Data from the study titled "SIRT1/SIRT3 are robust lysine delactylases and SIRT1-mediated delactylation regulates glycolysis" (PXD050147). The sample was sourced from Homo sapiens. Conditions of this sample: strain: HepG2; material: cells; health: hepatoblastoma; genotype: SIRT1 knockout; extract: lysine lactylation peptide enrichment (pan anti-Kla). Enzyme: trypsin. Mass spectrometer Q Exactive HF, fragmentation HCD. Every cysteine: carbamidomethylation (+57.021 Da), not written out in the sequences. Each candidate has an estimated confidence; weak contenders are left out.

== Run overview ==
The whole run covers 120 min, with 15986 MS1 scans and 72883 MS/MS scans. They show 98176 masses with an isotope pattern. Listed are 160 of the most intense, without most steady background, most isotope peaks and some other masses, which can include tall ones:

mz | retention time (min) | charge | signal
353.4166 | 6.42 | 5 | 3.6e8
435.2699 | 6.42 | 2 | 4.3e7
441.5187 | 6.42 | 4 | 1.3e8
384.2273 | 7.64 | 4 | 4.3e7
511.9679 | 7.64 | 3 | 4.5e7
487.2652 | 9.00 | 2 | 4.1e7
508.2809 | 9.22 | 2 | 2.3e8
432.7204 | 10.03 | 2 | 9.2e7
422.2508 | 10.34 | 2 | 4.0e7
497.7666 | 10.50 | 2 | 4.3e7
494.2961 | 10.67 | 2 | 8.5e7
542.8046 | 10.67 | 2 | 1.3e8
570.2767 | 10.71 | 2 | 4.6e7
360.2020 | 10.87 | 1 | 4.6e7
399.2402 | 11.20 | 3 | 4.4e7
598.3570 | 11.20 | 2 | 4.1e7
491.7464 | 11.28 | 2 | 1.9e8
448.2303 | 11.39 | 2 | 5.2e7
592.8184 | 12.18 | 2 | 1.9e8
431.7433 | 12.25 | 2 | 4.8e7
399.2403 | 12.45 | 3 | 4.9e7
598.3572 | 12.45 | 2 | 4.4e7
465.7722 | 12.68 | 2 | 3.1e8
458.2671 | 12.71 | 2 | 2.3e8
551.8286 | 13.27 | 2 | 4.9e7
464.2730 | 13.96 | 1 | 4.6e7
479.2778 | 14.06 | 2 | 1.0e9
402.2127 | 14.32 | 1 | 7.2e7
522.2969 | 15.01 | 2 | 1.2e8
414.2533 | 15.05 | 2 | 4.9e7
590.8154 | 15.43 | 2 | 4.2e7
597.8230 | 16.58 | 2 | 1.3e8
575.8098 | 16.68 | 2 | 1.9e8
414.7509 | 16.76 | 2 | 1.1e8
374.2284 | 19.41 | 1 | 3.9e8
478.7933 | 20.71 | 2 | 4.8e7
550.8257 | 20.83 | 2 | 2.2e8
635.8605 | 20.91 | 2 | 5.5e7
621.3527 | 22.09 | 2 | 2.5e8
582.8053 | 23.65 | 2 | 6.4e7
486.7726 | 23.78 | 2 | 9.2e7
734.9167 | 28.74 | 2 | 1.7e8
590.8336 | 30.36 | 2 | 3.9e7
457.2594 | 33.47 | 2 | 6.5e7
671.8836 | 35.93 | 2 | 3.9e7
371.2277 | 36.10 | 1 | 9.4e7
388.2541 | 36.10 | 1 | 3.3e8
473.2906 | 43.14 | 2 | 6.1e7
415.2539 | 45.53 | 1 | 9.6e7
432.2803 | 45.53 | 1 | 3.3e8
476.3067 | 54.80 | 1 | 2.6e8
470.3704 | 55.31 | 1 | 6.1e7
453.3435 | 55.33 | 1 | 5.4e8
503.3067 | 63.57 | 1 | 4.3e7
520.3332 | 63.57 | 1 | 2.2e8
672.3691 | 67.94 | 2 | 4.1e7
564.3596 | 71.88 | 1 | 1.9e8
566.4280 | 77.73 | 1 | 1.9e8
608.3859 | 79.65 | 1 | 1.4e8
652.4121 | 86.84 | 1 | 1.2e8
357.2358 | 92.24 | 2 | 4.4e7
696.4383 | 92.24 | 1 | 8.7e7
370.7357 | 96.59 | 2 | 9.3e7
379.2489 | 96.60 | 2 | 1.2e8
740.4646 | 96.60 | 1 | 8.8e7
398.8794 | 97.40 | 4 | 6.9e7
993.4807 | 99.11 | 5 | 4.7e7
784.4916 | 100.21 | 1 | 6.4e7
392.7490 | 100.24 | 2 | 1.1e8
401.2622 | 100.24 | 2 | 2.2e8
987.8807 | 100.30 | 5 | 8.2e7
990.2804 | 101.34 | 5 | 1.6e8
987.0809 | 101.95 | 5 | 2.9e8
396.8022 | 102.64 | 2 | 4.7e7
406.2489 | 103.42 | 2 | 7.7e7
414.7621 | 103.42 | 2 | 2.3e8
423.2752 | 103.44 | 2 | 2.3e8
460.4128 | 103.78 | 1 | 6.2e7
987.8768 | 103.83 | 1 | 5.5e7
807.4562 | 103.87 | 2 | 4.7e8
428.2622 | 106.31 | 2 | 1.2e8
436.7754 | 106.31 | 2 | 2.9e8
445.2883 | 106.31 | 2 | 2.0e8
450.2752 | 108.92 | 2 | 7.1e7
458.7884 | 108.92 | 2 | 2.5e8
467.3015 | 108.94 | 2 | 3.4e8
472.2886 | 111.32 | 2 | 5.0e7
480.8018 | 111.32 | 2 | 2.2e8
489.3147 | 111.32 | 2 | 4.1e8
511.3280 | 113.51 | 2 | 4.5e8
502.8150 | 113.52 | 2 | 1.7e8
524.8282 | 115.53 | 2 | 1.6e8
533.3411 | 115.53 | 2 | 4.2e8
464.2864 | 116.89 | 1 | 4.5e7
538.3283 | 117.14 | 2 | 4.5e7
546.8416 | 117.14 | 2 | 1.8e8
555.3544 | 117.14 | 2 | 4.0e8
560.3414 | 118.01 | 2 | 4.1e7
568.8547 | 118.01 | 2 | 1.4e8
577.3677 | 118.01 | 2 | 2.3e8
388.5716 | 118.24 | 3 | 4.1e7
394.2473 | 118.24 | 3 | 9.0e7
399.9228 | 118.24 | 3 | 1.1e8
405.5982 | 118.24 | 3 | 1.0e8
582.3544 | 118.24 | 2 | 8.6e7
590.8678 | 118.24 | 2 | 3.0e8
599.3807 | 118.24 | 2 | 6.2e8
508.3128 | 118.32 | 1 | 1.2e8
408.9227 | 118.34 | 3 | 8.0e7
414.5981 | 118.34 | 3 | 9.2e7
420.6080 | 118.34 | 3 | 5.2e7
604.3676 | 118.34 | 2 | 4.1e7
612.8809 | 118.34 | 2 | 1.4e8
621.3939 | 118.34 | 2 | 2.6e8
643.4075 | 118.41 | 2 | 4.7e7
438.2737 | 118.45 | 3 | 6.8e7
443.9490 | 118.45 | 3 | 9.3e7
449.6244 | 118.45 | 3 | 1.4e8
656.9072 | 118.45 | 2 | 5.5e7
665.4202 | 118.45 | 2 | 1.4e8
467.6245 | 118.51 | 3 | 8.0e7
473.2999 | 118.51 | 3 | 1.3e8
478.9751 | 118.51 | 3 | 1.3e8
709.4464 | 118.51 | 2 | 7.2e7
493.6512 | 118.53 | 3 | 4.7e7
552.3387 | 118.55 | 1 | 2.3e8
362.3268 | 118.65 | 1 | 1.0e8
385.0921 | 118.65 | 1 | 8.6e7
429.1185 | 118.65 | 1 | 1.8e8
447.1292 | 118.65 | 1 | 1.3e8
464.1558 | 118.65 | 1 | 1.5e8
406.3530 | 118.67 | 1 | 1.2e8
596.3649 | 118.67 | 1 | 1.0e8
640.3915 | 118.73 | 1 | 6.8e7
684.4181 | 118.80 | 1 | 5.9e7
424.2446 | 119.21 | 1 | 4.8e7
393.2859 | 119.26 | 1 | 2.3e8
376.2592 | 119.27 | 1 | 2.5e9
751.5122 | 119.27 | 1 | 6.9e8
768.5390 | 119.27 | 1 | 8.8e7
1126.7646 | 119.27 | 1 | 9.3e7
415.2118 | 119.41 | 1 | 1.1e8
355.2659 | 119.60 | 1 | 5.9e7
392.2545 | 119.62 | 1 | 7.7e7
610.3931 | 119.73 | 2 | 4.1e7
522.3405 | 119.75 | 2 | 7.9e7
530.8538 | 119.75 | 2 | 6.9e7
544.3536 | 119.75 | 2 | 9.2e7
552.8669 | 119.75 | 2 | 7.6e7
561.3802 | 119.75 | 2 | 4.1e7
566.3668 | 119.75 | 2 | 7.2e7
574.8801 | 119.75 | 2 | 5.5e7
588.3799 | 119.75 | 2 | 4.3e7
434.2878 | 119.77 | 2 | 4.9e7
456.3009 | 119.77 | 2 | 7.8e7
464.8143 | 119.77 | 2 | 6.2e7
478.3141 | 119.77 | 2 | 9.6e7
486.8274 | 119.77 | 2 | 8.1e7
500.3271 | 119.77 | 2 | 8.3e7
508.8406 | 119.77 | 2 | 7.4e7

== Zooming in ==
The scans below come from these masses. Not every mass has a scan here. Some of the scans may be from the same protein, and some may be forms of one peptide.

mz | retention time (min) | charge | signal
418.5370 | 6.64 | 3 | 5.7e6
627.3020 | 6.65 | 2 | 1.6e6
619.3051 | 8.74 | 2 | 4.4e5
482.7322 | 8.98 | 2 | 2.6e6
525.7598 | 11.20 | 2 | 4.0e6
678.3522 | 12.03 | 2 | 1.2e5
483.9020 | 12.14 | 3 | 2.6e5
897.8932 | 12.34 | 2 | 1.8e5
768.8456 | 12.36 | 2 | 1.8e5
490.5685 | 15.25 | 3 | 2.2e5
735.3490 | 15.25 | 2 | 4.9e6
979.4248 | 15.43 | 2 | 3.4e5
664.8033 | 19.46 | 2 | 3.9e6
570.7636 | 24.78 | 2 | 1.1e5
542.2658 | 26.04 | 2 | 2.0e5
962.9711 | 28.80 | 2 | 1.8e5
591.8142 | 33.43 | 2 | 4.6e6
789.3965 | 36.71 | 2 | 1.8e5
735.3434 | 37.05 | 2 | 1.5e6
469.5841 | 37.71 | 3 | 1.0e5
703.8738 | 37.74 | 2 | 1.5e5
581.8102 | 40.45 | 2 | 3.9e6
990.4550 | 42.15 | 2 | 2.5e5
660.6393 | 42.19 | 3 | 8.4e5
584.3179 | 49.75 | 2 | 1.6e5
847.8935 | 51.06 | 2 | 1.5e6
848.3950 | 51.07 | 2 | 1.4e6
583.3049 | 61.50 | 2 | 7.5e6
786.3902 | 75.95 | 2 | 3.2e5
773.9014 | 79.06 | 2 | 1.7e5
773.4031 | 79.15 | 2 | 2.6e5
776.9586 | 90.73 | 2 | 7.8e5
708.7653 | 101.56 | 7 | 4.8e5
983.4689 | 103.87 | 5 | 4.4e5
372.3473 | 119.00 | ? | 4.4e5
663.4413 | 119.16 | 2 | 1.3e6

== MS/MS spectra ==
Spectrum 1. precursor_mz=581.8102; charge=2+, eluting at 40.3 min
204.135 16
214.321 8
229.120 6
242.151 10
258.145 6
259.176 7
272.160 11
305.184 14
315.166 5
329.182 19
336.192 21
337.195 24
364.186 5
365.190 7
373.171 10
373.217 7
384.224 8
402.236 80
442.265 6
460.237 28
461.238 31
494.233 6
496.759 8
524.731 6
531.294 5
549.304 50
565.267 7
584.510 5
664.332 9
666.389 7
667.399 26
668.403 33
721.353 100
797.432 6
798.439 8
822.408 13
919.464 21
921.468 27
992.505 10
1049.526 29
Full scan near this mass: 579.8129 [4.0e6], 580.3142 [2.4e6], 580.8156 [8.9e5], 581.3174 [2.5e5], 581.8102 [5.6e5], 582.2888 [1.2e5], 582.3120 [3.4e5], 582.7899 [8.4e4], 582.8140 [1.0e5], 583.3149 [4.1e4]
What each peak is:
204.135 y2
305.184 y3
402.236 y4
549.304 y5
664.332 y6
721.353 y7
921.468 y8
461.238 y8²⁺
992.505 y9
496.759 y9²⁺
1049.526 y10
242.151 b3
442.265 b4
384.224 y4-H2O
531.294 y5-H2O
258.145 int. K(lac)G
272.160 int. AK(lac)
329.182 int. GAK(lac)
373.171 int. K(lac)GD
Match: LGAK(lac)GDFPTGK (75%)
Protein: Thyroid hormone receptor-associated protein 3 (THRAP3, Q9Y2W1), if the peptide is right

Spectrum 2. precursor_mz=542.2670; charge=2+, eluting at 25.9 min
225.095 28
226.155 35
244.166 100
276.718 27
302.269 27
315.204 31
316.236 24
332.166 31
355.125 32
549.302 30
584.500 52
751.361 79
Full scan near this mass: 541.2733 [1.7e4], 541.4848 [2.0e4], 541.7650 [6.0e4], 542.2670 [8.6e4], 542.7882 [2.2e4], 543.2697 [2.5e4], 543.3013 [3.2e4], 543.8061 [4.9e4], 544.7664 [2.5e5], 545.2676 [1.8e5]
What each peak is:
244.166 y2
315.204 y3
549.302 y5
751.361 y7
332.166 b2
226.155 y2-H2O
Match: MK(lac)SDSFAPK with an M+1 precursor (90%)
Protein: Thyroid hormone receptor-associated protein 3 (THRAP3, Q9Y2W1)

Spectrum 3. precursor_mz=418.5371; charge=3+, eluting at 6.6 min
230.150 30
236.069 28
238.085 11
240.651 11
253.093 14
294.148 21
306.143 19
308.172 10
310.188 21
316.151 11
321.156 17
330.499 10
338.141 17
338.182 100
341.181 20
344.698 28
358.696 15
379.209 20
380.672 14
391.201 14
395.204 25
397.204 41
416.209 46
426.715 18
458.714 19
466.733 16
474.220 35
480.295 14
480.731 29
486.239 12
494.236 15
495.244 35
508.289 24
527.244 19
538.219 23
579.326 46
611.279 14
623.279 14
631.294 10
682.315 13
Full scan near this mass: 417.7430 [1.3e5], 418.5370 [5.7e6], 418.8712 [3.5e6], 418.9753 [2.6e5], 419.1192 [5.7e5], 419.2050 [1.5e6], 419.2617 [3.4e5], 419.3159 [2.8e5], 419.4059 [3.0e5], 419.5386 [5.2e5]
What each peak is:
294.148 y2
538.219 y4
338.141 y5²⁺
458.714 y8²⁺
306.143 y8³⁺
527.244 y9²⁺
338.182 b2
395.204 b3
508.289 b4
579.326 b5
358.696 b6²⁺
416.209 b7²⁺
480.731 b8²⁺
230.150 y2-CH4SO
474.220 y4-CH4SO
611.279 y5-CH4SO
682.315 y6-CH4SO
426.715 y8-CH4SO²⁺
495.244 y9-CH4SO²⁺
321.156 b2-NH3
310.188 a2
480.295 a4
397.204 p-CH4SO³⁺
253.093 int. HD
308.172 int. HGL
379.209 int. HGLA
Match: K(lac)HGLAHDEM(ox)K (75%)
Protein: Thyroid hormone receptor-associated protein 3 (THRAP3, Q9Y2W1), if the peptide is right

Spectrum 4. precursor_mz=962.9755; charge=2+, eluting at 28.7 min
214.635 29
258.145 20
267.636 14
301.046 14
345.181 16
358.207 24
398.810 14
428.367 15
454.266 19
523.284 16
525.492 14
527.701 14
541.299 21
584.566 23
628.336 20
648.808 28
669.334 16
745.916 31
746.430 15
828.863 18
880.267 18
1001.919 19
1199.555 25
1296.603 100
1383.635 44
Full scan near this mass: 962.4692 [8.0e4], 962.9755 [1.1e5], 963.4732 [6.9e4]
What each peak is:
1199.555 y12
1296.603 y13
648.808 y13²⁺
1383.635 y14
541.299 b5
628.336 b6
258.145 y2-NH3
345.181 y3-NH3
523.284 b5-H2O
454.266 int. PVGK(lac)
Match: SPVGK(lac)SPPSTGSTYGSSQK with an M+1 precursor (40%)
Protein: Thyroid hormone receptor-associated protein 3 (THRAP3, Q9Y2W1), if the peptide is right

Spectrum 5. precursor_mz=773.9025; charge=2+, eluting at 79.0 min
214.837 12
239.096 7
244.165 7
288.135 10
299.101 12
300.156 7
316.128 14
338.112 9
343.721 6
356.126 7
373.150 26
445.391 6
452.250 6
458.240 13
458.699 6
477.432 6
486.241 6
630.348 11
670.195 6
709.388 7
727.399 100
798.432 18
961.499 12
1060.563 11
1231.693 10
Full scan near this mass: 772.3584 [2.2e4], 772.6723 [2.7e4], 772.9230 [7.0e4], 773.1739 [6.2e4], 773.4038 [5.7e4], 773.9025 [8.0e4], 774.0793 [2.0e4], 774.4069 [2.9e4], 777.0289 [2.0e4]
What each peak is:
630.348 y5
727.399 y6
798.432 y7
961.499 y8
1060.563 y9
316.128 b2
373.150 b3
486.241 b4
709.388 y6-H2O
288.135 a2
458.240 a4
300.156 int. EGL
452.250 int. PPGK(lac)
Match: WEGLVYAPPGK(lac)EK with an M+1 precursor (75%)
Protein: Thyroid hormone receptor-associated protein 3 (THRAP3, Q9Y2W1), if the peptide is right

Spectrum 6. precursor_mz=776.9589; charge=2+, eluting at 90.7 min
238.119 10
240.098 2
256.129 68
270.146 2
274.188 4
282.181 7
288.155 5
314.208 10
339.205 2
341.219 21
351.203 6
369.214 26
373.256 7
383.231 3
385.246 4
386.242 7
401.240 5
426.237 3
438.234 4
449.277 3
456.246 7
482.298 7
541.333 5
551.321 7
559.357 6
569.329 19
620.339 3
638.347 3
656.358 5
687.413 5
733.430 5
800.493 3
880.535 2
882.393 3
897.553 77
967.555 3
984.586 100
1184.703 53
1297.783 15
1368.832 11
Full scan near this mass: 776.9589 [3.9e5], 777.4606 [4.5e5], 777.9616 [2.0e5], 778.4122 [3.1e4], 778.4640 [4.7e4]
What each peak is:
274.188 y2
373.256 y3
559.357 y5
687.413 y6
800.493 y7
897.553 y8
449.277 y8²⁺
984.586 y9
1184.703 y10
1297.783 y11
1368.832 y12
256.129 b3
369.214 b4
569.329 b5
656.358 b6
880.535 y8-NH3
967.555 y9-NH3
238.119 b3-H2O
351.203 b4-H2O
551.321 b5-H2O
638.347 b6-H2O
341.219 a4
541.333 a5
270.146 int. K(lac)S-H2O
282.181 int. PAL
288.155 int. K(lac)S
314.208 int. LK(lac)
339.205 int. PLQ
383.231 int. LK(lac)S-H2O
385.246 int. ALK(lac)
401.240 int. LK(lac)S
426.237 int. SPLQ
482.298 int. PALK(lac)
Match: SPALK(lac)SPLQSVVVR (75%)
Protein: Thyroid hormone receptor-associated protein 3 (THRAP3, Q9Y2W1), if the peptide is right

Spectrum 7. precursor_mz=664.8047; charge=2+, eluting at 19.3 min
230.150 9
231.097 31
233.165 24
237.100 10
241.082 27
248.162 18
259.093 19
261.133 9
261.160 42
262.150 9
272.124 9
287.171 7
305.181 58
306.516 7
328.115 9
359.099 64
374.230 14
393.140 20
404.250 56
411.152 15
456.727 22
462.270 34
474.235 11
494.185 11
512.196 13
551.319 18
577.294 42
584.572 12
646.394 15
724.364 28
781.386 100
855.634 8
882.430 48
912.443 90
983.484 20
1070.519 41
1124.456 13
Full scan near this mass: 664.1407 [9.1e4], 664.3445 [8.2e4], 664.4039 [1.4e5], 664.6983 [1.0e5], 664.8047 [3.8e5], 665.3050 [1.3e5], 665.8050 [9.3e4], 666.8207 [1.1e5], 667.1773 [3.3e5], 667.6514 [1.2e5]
What each peak is:
262.150 y2
462.270 y3
577.294 y4
724.364 y5
781.386 y6
882.430 y7
983.484 y8
1070.519 y9
259.093 b2
241.082 b2-H2O
328.115 b3-H2O
231.097 a2
Match: EESTTGFDK(lac)SR (75%)
Protein: Thyroid hormone receptor-associated protein 3 (THRAP3, Q9Y2W1), if the peptide is right

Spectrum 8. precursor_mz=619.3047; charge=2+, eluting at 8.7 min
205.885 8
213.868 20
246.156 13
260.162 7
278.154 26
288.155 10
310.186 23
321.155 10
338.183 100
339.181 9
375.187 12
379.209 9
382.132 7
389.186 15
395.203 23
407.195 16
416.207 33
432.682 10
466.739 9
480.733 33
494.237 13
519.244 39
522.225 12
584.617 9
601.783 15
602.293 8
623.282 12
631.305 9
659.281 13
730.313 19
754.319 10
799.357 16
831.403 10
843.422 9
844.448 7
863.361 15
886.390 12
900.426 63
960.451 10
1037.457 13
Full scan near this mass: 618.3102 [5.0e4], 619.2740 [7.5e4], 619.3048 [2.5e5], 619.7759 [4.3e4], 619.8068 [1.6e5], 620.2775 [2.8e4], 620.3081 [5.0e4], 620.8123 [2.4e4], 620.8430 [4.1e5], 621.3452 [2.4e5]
What each peak is:
278.154 y2
407.195 y3
522.225 y4
659.281 y5
730.313 y6
900.426 y8
519.244 y9²⁺
338.183 b2
395.203 b3
831.403 b7
416.207 b7²⁺
960.451 b8
480.733 b8²⁺
389.186 y3-H2O
321.155 b2-NH3
310.186 a2
379.209 int. HGLA
382.132 int. HDE
Match: K(lac)HGLAHDEMK (75%)
Protein: Thyroid hormone receptor-associated protein 3 (THRAP3, Q9Y2W1), if the peptide is right

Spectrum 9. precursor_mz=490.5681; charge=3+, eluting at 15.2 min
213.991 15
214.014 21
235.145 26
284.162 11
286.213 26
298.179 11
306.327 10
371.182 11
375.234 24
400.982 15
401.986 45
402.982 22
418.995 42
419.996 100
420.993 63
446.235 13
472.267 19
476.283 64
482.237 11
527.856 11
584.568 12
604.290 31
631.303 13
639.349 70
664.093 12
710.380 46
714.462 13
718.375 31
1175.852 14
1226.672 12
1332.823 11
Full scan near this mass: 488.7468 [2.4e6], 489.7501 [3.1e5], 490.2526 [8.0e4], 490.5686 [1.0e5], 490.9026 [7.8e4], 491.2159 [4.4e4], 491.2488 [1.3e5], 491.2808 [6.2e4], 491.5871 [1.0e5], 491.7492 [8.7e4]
What each peak is:
375.234 y2
476.283 y3
639.349 y4
710.380 y5
Match: EESAASGGAAYTK(lac)R (40%)
Protein: Thyroid hormone receptor-associated protein 3 (THRAP3, Q9Y2W1), if the peptide is right

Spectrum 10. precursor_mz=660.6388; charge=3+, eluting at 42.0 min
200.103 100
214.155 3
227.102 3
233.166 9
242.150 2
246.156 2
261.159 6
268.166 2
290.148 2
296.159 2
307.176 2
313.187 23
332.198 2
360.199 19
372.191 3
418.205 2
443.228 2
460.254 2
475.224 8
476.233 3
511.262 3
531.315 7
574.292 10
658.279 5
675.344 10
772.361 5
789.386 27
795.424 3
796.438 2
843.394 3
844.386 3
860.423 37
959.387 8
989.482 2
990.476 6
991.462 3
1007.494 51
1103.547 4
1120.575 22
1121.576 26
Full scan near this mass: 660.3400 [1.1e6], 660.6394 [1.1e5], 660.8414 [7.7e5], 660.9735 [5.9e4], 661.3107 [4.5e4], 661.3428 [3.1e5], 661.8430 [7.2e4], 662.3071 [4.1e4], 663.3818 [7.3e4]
What each peak is:
531.315 y4
795.424 y6
511.262 y8²⁺
658.279 b5
959.387 b7
Match: NREEEWDPEYTPKSK(lac) (30%); else NREEEWDPEYTPK(lac)SK (10%)
The site of the modification is ambiguous.
Protein: Thyroid hormone receptor-associated protein 3 (THRAP3, Q9Y2W1), if the peptide is right

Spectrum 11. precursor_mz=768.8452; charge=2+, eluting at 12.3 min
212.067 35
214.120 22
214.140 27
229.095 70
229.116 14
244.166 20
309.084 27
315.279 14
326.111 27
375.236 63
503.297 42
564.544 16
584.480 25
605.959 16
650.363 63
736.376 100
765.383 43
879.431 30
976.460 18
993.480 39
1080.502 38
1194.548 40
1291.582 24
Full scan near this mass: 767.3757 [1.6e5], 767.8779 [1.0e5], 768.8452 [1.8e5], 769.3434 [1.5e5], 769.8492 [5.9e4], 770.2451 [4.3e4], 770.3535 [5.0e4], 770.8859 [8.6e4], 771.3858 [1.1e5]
What each peak is:
375.236 y2
503.297 y3
650.363 y4
765.383 y5
879.431 y6
993.480 y7
1080.502 y8
1194.548 y9
229.095 b2
976.460 y7-NH3
1291.582 y10-NH3
212.067 b2-NH3
326.111 b3-NH3
Match: NNNNSNNDFQK(lac)R (90%)
Protein: Thyroid hormone receptor-associated protein 3 (THRAP3, Q9Y2W1)

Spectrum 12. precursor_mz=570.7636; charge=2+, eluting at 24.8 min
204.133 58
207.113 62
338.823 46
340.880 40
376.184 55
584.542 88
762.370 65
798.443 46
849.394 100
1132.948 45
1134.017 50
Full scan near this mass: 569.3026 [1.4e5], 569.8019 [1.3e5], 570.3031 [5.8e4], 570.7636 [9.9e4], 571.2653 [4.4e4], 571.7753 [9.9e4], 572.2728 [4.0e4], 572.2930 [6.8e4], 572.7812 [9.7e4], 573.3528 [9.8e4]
What each peak is:
204.133 y2
376.184 y4
762.370 y8
849.394 y9
Match: GSFSDTGLGDGK (90%)
Protein: Thyroid hormone receptor-associated protein 3 (THRAP3, Q9Y2W1)

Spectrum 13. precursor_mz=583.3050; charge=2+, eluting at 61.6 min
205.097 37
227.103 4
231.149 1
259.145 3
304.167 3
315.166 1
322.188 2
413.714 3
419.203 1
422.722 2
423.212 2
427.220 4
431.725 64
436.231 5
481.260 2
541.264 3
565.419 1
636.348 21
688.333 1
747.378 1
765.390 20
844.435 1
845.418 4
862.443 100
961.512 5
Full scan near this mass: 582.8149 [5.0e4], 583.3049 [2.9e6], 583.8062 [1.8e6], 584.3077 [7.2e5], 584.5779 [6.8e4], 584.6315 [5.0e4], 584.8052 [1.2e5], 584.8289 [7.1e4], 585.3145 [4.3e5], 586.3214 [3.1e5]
What each peak is:
322.188 y2
436.231 y3
636.348 y4
765.390 y5
862.443 y6
431.725 y6²⁺
961.512 y7
481.260 y7²⁺
205.097 b2
304.167 b3
419.203 y3-NH3
747.378 y5-H2O
845.418 y6-NH3
423.212 y6-NH3²⁺
227.103 int. PE
315.166 int. K(lac)N
427.220 int. PEK(lac)
541.264 int. PEK(lac)N
688.333 int. PEK(lac)NF
Match: GFVPEK(lac)NFR (75%)
Protein: Thyroid hormone receptor-associated protein 3 (THRAP3, Q9Y2W1), if the peptide is right

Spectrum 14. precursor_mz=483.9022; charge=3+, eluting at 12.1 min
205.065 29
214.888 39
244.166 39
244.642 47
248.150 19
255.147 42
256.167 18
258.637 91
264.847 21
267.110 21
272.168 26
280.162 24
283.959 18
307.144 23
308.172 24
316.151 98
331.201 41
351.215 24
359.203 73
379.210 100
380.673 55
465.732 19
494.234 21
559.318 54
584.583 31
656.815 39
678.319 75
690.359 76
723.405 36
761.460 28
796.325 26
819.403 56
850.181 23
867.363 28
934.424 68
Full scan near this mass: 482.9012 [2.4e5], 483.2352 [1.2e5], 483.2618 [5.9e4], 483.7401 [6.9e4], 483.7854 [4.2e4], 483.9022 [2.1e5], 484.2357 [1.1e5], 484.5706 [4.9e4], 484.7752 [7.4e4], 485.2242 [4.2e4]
What each peak is:
272.168 y2
359.203 y3
559.318 y4
280.162 y4²⁺
690.359 y5
819.403 y6
934.424 y7
656.815 y11²⁺
308.172 b3
379.210 b4
258.637 b5²⁺
316.151 b6²⁺
380.673 b7²⁺
255.147 y2-NH3
307.144 b6-H2O²⁺
351.215 a4
Match: HGLAHDEMK(lac)SPR (75%)
Protein: Thyroid hormone receptor-associated protein 3 (THRAP3, Q9Y2W1), if the peptide is right

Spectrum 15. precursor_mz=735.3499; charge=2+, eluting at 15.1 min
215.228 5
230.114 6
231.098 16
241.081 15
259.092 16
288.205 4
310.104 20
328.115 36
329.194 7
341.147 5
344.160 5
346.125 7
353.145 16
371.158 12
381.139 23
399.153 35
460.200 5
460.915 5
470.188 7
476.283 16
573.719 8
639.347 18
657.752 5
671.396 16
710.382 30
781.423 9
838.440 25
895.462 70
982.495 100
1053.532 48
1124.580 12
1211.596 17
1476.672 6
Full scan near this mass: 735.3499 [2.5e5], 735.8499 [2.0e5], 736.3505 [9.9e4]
What each peak is:
476.283 y3
639.347 y4
710.382 y5
781.423 y6
838.440 y7
895.462 y8
982.495 y9
1053.532 y10
1124.580 y11
1211.596 y12
259.092 b2
346.125 b3
241.081 b2-H2O
328.115 b3-H2O
399.153 b4-H2O
470.188 b5-H2O
231.098 a2
230.114 int. SAA
Match: EESAASGGAAYTK(lac)R (75%)
Protein: Thyroid hormone receptor-associated protein 3 (THRAP3, Q9Y2W1), if the peptide is right

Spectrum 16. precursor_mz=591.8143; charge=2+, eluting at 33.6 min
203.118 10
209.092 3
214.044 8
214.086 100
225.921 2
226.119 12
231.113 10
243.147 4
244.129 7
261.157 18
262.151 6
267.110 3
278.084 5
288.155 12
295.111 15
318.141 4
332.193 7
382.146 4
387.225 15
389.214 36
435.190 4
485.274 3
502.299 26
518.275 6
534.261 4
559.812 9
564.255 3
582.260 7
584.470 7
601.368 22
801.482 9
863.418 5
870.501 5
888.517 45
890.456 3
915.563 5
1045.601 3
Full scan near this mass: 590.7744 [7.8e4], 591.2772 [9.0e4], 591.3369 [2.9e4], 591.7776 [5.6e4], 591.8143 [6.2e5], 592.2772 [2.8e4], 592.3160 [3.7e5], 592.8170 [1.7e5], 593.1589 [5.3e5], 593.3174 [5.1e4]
What each peak is:
261.157 y2
332.193 y3
389.214 y4
502.299 y5
601.368 y6
801.482 y7
888.517 y8
518.275 y9²⁺
295.111 b2
382.146 b3
582.260 b4
243.147 y2-H2O
244.129 y2-NH3
485.274 y5-NH3
870.501 y8-H2O
231.113 b2-CH4SO
564.255 b4-H2O
559.812 p-CH4SO²⁺
288.155 int. SK(lac)
387.225 int. SK(lac)V
435.190 int. M(ox)SK(lac)
534.261 int. M(ox)SK(lac)V
Match: FM(ox)SK(lac)VIGANK (75%)
Protein: Thyroid hormone receptor-associated protein 3 (THRAP3, Q9Y2W1), if the peptide is right

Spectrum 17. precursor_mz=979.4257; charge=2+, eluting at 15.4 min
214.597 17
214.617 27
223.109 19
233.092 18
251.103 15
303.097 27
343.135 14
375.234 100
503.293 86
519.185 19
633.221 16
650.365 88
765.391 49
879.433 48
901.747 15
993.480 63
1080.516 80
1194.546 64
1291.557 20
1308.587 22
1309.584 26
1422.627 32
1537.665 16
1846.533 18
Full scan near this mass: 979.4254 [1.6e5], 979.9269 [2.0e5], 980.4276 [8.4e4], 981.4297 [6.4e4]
Against scan 11, this peptide measures about 421.16 Da heavier. The peaks in common include scan 11's y2, y3, y4, y5, y6, y7, y8 and y9.
What each peak is:
375.234 y2
503.293 y3
650.365 y4
765.391 y5
879.433 y6
993.480 y7
1080.516 y8
1194.546 y9
1308.587 y10
1422.627 y11
251.103 b2
1291.557 y10-NH3
233.092 b2-H2O
519.185 b5-NH3
633.221 b6-NH3
223.109 a2
343.135 int. NNN
1309.584 y10 M+1
Match: YSGNNNNNSNNDFQK(lac)R (90%)
Protein: Thyroid hormone receptor-associated protein 3 (THRAP3, Q9Y2W1)

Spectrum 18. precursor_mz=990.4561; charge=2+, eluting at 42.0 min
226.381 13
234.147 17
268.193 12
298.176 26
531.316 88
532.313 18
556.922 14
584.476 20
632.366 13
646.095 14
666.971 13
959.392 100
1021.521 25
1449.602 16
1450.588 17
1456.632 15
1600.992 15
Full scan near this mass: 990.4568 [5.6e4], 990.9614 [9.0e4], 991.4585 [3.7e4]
What each peak is:
234.147 y2
531.316 y4
632.366 y5
1021.521 y8
959.392 b7
1449.602 b11
298.176 int. PK(lac)
Match: NREEEWDPEYTPK(lac)SK (40%)
Protein: Thyroid hormone receptor-associated protein 3 (THRAP3, Q9Y2W1), if the peptide is right

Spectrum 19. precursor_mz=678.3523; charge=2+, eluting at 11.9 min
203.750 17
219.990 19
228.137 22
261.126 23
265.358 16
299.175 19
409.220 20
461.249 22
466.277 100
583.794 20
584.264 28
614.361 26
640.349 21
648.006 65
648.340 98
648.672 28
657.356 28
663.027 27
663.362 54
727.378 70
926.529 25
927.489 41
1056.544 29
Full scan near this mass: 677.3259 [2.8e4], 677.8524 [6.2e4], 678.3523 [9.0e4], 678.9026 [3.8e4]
What each peak is:
466.277 y4
640.349 y6
727.378 y7
927.489 y8
1056.544 y9
299.175 b3
583.794 y10-H2O²⁺
Match: AVQEK(lac)SSSPPPR with an M+1 precursor (40%)
Protein: Thyroid hormone receptor-associated protein 3 (THRAP3, Q9Y2W1), if the peptide is right

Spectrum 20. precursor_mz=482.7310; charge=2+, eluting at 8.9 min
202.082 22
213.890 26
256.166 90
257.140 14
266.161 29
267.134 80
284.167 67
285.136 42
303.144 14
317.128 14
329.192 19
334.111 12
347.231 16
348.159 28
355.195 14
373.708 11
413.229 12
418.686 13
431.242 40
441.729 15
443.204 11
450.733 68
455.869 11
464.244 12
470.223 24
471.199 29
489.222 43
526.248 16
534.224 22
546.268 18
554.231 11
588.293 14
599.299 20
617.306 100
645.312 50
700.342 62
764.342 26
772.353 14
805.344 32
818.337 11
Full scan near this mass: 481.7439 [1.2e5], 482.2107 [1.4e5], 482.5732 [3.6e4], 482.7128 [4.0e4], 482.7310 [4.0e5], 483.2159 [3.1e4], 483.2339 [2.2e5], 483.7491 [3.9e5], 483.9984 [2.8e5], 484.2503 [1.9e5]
What each peak is:
431.242 y3
546.268 y4
617.306 y5
764.342 y6
348.159 b2
534.224 b4
266.161 y2-H2O
413.229 y3-H2O
599.299 y5-H2O
700.342 y6-CH4SO
355.195 b3-CH4SO
470.223 b4-CH4SO
450.733 p-CH4SO²⁺
471.199 int. ADFH
Match: K(lac)M(ox)ADFHK (90%)
Protein: Thyroid hormone receptor-associated protein 3 (THRAP3, Q9Y2W1)

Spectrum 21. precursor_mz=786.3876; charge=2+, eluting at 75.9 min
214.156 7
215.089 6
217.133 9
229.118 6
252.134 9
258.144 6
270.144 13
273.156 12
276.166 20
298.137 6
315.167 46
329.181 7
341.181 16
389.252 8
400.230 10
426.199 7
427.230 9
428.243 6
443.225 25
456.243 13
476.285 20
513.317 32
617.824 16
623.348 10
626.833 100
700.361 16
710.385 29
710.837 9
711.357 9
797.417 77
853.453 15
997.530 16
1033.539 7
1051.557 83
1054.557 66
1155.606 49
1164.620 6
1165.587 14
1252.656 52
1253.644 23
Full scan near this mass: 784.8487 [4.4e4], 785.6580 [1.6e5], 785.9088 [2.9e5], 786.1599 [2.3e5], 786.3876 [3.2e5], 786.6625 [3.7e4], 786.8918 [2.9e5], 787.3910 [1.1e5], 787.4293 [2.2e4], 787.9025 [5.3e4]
What each peak is:
276.166 y2
389.252 y3
476.285 y4
623.348 y5
710.385 y6
797.417 y7
997.530 y8
1054.557 y9
1155.606 y10
1252.656 y11
626.833 y11²⁺
700.361 y12²⁺
617.824 y11-H2O²⁺
258.144 int. GK(lac)
456.243 int. PTGK(lac)
Match: GDFPTGK(lac)SSFSITR (75%)
Protein: Thyroid hormone receptor-associated protein 3 (THRAP3, Q9Y2W1), if the peptide is right

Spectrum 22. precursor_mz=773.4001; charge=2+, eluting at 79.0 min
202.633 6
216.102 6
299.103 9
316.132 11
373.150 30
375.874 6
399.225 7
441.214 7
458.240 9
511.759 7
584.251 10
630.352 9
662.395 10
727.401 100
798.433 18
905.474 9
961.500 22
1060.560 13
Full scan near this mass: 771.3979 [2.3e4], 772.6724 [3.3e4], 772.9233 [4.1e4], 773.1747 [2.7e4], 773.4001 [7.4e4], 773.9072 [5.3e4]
What each peak is:
630.352 y5
727.401 y6
798.433 y7
961.500 y8
1060.560 y9
316.132 b2
373.150 b3
399.225 int. EGLV
Match: WEGLVYAPPGK(lac)EK (70%)
Protein: Thyroid hormone receptor-associated protein 3 (THRAP3, Q9Y2W1), if the peptide is right

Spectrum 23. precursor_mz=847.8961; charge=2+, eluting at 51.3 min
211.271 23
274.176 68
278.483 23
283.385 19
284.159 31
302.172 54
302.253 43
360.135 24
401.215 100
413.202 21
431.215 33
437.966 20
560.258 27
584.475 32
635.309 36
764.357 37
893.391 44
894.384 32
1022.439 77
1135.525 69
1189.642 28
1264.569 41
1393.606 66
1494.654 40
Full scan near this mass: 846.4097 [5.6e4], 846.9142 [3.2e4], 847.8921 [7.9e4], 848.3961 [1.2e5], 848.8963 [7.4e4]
What each peak is:
401.215 y3
635.309 y5
764.357 y6
893.391 y7
1022.439 y8
1135.525 y9
1264.569 y10
1393.606 y11
1494.654 y12
302.172 b2
431.215 b3
560.258 b4
284.159 b2-H2O
413.202 b3-H2O
274.176 a2
Match: K(lac)TEELEEESFPER (75%)
Protein: Thyroid hormone receptor-associated protein 3 (THRAP3, Q9Y2W1), if the peptide is right

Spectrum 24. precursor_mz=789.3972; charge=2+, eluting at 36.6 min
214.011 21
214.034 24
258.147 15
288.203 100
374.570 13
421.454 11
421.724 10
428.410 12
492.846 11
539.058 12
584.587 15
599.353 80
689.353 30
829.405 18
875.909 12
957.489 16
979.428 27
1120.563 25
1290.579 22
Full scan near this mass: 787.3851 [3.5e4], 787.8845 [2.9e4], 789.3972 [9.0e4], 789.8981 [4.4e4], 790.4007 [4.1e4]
What each peak is:
288.203 y2
599.353 y5
829.405 y7
957.489 y8
1120.563 y9
689.353 y11²⁺
979.428 b8
1290.579 b11
258.147 int. GK(lac)
Match: AEGK(lac)YKDDPVDLR (75%)
Protein: Thyroid hormone receptor-associated protein 3 (THRAP3, Q9Y2W1), if the peptide is right

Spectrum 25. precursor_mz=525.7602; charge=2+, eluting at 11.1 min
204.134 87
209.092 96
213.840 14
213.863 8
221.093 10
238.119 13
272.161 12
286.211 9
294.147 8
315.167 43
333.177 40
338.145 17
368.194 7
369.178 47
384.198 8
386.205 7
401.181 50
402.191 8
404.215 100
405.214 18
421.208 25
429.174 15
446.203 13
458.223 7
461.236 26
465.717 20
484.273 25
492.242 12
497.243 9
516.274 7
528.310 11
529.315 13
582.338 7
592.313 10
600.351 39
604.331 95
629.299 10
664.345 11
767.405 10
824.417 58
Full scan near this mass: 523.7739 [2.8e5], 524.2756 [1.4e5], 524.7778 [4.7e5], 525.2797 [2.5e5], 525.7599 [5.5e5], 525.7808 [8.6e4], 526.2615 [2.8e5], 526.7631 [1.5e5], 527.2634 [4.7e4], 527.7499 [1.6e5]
What each peak is:
204.134 y2
333.177 y3
404.215 y4
604.331 y5
384.198 y6²⁺
824.417 y7
461.236 y8²⁺
315.167 y3-H2O
386.205 y4-H2O
209.092 b2-H2O
429.174 b4-H2O
629.299 b5-H2O
221.093 int. GY
272.161 int. K(lac)A
421.208 int. GYK(lac)
458.223 int. K(lac)AEG
492.242 int. GYK(lac)A
Match: EPGYK(lac)AEGK (75%)
Protein: Thyroid hormone receptor-associated protein 3 (THRAP3, Q9Y2W1), if the peptide is right

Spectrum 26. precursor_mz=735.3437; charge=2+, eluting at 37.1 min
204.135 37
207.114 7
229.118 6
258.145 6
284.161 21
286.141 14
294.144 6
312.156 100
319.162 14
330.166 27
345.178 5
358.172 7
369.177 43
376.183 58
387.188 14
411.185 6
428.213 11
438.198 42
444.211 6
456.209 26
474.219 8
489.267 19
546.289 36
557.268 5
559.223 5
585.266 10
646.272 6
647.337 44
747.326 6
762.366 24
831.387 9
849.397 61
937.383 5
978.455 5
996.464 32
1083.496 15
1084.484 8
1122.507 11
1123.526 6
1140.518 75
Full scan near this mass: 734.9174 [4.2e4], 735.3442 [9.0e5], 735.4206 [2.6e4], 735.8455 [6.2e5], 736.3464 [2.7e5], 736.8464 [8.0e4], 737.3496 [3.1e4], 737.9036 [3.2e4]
Against scan 12, this peptide measures about 329.16 Da heavier. Recurring here: scan 12's y2, y4, y8 and y9.
What each peak is:
204.135 y2
319.162 y3
376.183 y4
489.267 y5
546.289 y6
647.337 y7
762.366 y8
849.397 y9
996.464 y10
1083.496 y11
1140.518 y12
330.166 b2
387.188 b3
474.219 b4
358.172 y4-H2O
831.387 y9-H2O
978.455 y10-H2O
1122.507 y12-H2O
312.156 b2-H2O
369.177 b3-H2O
456.209 b4-H2O
258.145 int. K(lac)G
286.141 int. LGD
345.178 int. K(lac)GS
Match: EK(lac)GSFSDTGLGDGK (75%)
Protein: Thyroid hormone receptor-associated protein 3 (THRAP3, Q9Y2W1), if the peptide is right

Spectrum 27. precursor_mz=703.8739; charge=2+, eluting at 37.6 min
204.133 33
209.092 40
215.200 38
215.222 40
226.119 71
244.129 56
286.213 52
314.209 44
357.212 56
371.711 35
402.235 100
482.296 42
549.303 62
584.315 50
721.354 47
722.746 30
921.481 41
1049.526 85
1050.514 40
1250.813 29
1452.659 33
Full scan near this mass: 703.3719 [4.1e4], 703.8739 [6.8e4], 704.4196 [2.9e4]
What each peak is:
204.133 y2
402.235 y4
549.303 y5
721.354 y7
921.481 y8
1049.526 y10
244.129 b2
357.212 b3
371.711 b7²⁺
226.119 b2-H2O
Match: DKLGAK(lac)GDFPTGK with an M+1 precursor (90%)
Protein: Thyroid hormone receptor-associated protein 3 (THRAP3, Q9Y2W1)

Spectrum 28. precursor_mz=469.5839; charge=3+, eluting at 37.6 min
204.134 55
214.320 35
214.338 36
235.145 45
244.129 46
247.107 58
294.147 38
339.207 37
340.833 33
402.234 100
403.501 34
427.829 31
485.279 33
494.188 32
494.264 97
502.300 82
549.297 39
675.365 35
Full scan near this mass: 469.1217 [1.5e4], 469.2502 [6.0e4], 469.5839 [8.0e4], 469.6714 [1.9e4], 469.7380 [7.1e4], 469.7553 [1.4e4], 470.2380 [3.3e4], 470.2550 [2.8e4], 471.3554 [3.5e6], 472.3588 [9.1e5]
What each peak is:
204.134 y2
402.234 y4
549.297 y5
244.129 b2
Match: DKLGAK(lac)GDFPTGK with an M+1 precursor (40%)
Protein: Thyroid hormone receptor-associated protein 3 (THRAP3, Q9Y2W1), if the peptide is right

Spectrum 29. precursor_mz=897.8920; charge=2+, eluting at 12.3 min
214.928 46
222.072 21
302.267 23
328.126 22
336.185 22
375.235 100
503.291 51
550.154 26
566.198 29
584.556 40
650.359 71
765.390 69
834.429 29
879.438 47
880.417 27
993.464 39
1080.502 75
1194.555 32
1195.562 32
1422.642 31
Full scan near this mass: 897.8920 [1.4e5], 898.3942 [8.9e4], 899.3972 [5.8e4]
Compared with scan 17, this peptide measures about 163.07 Da lighter. Recurring here: that scan's y3, y4, y5, y6, y7, y8, y9 and y11.
What each peak is:
375.235 y2
503.291 y3
650.359 y4
765.390 y5
879.438 y6
993.464 y7
1080.502 y8
1194.555 y9
1422.642 y11
1195.562 y9 M+1
Match: SGNNNNNSNNDFQK(lac)R (90%)
Protein: Thyroid hormone receptor-associated protein 3 (THRAP3, Q9Y2W1)

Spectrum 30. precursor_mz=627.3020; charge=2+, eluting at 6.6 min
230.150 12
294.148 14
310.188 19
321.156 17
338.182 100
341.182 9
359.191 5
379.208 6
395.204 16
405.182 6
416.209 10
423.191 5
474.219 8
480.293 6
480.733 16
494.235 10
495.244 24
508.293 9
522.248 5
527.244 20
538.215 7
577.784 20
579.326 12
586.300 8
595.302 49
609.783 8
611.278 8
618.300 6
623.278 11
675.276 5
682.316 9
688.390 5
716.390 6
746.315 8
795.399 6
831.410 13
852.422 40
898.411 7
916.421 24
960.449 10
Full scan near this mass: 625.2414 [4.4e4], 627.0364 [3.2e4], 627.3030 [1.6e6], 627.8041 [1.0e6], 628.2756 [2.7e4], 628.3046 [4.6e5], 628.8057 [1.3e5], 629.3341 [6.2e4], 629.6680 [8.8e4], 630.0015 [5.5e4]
What each peak is:
294.148 y2
423.191 y3
538.215 y4
675.276 y5
746.315 y6
916.421 y8
527.244 y9²⁺
338.182 b2
395.204 b3
508.293 b4
579.326 b5
716.390 b6
831.410 b7
416.209 b7²⁺
960.449 b8
480.733 b8²⁺
230.150 y2-CH4SO
359.191 y3-CH4SO
405.182 y3-H2O
474.219 y4-CH4SO
611.278 y5-CH4SO
682.316 y6-CH4SO
795.399 y7-CH4SO
852.422 y8-CH4SO
898.411 y8-H2O
495.244 y9-CH4SO²⁺
321.156 b2-NH3
310.188 a2
480.293 a4
688.390 a6
595.302 p-CH4SO²⁺
618.300 p-H2O²⁺
379.208 int. HGLA
Match: K(lac)HGLAHDEM(ox)K (75%)
Protein: Thyroid hormone receptor-associated protein 3 (THRAP3, Q9Y2W1), if the peptide is right

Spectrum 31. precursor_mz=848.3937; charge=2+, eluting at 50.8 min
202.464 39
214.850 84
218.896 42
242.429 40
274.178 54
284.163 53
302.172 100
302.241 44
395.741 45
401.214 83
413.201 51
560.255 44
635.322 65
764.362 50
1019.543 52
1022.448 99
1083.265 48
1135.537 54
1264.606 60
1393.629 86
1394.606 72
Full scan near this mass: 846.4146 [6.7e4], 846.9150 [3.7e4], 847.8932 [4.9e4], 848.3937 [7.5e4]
What each peak is:
401.214 y3
635.322 y5
764.362 y6
1022.448 y8
1135.537 y9
1393.629 y11
302.172 b2
560.255 b4
284.163 b2-H2O
413.201 b3-H2O
274.178 a2
Match: K(lac)TEELEEESFPER with an M+1 precursor (90%)
Protein: Thyroid hormone receptor-associated protein 3 (THRAP3, Q9Y2W1)

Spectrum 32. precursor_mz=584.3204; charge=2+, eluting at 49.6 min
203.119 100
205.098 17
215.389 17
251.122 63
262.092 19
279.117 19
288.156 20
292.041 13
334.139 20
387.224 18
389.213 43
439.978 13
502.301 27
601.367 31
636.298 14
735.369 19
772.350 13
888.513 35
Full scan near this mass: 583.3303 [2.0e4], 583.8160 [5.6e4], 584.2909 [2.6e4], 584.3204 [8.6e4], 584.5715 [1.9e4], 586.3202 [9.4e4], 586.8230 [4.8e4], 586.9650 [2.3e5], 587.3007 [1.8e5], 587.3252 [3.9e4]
What each peak is:
389.213 y4
502.301 y5
601.367 y6
888.513 y8
279.117 b2
251.122 a2
288.156 int. SK(lac)
387.224 int. SK(lac)V
Match: FMSK(lac)VIGANK with an M+1 precursor (40%)
Protein: Thyroid hormone receptor-associated protein 3 (THRAP3, Q9Y2W1), if the peptide is right

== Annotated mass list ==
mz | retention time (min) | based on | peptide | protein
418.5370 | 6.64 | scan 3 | K(lac)HGLAHDEM(ox)K (uncertain) | THRAP3, if the peptide is right
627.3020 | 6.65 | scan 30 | K(lac)HGLAHDEM(ox)K (uncertain) | THRAP3, if the peptide is right
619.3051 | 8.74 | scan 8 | K(lac)HGLAHDEMK (uncertain) | THRAP3, if the peptide is right
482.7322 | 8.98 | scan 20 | K(lac)M(ox)ADFHK | THRAP3
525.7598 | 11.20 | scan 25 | EPGYK(lac)AEGK (uncertain) | THRAP3, if the peptide is right
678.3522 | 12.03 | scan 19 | AVQEK(lac)SSSPPPR with an M+1 precursor (only a guess) | THRAP3, if the peptide is right
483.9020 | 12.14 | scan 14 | HGLAHDEMK(lac)SPR (uncertain) | THRAP3, if the peptide is right
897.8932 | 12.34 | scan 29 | SGNNNNNSNNDFQK(lac)R | THRAP3
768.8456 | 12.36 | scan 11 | NNNNSNNDFQK(lac)R | THRAP3
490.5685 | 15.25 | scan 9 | EESAASGGAAYTK(lac)R (only a guess) | THRAP3, if the peptide is right
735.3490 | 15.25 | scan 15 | EESAASGGAAYTK(lac)R (uncertain) | THRAP3, if the peptide is right
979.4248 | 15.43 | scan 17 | YSGNNNNNSNNDFQK(lac)R | THRAP3
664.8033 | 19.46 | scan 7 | EESTTGFDK(lac)SR (uncertain) | THRAP3, if the peptide is right
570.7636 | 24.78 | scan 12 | GSFSDTGLGDGK | THRAP3
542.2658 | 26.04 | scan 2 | MK(lac)SDSFAPK with an M+1 precursor | THRAP3
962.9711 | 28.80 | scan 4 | SPVGK(lac)SPPSTGSTYGSSQK with an M+1 precursor (only a guess) | THRAP3, if the peptide is right
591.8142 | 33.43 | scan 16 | FM(ox)SK(lac)VIGANK (uncertain) | THRAP3, if the peptide is right
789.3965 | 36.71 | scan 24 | AEGK(lac)YKDDPVDLR (uncertain) | THRAP3, if the peptide is right
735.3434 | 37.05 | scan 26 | EK(lac)GSFSDTGLGDGK (uncertain) | THRAP3, if the peptide is right
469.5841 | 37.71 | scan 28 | DKLGAK(lac)GDFPTGK with an M+1 precursor (only a guess) | THRAP3, if the peptide is right
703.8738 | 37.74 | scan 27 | DKLGAK(lac)GDFPTGK with an M+1 precursor | THRAP3
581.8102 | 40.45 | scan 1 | LGAK(lac)GDFPTGK (uncertain) | THRAP3, if the peptide is right
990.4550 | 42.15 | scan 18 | NREEEWDPEYTPK(lac)SK (only a guess) | THRAP3, if the peptide is right
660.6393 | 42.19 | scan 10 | NREEEWDPEYTPKSK(lac) (only a guess) | THRAP3, if the peptide is right
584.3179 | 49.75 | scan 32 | FMSK(lac)VIGANK with an M+1 precursor (only a guess) | THRAP3, if the peptide is right
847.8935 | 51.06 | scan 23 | K(lac)TEELEEESFPER (uncertain) | THRAP3, if the peptide is right
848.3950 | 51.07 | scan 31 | K(lac)TEELEEESFPER with an M+1 precursor | THRAP3
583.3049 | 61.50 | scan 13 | GFVPEK(lac)NFR (uncertain) | THRAP3, if the peptide is right
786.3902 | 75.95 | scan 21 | GDFPTGK(lac)SSFSITR (uncertain) | THRAP3, if the peptide is right
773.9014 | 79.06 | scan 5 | WEGLVYAPPGK(lac)EK with an M+1 precursor (uncertain) | THRAP3, if the peptide is right
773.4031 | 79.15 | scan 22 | WEGLVYAPPGK(lac)EK (uncertain) | THRAP3, if the peptide is right
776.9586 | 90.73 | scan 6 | SPALK(lac)SPLQSVVVR (uncertain) | THRAP3, if the peptide is right
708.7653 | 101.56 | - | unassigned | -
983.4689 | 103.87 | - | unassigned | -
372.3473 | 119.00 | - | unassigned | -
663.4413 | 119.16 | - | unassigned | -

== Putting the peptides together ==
- Scans 2, 11, 12, 17, 20, 27, 29 and 31: 8 peptides of Thyroid hormone receptor-associated protein 3 (THRAP3, Q9Y2W1). These scans cover residues 376-396, 421-427, 486-498, 546-558 and 848-863 of its 955 residues. Scans 1, 3, 4, 5, 6, 7, 8, 9, 10, 13, 14, 15, 16, 18, 19, 21, 22, 23, 24, 25, 26, 28, 30 and 32 may belong here too.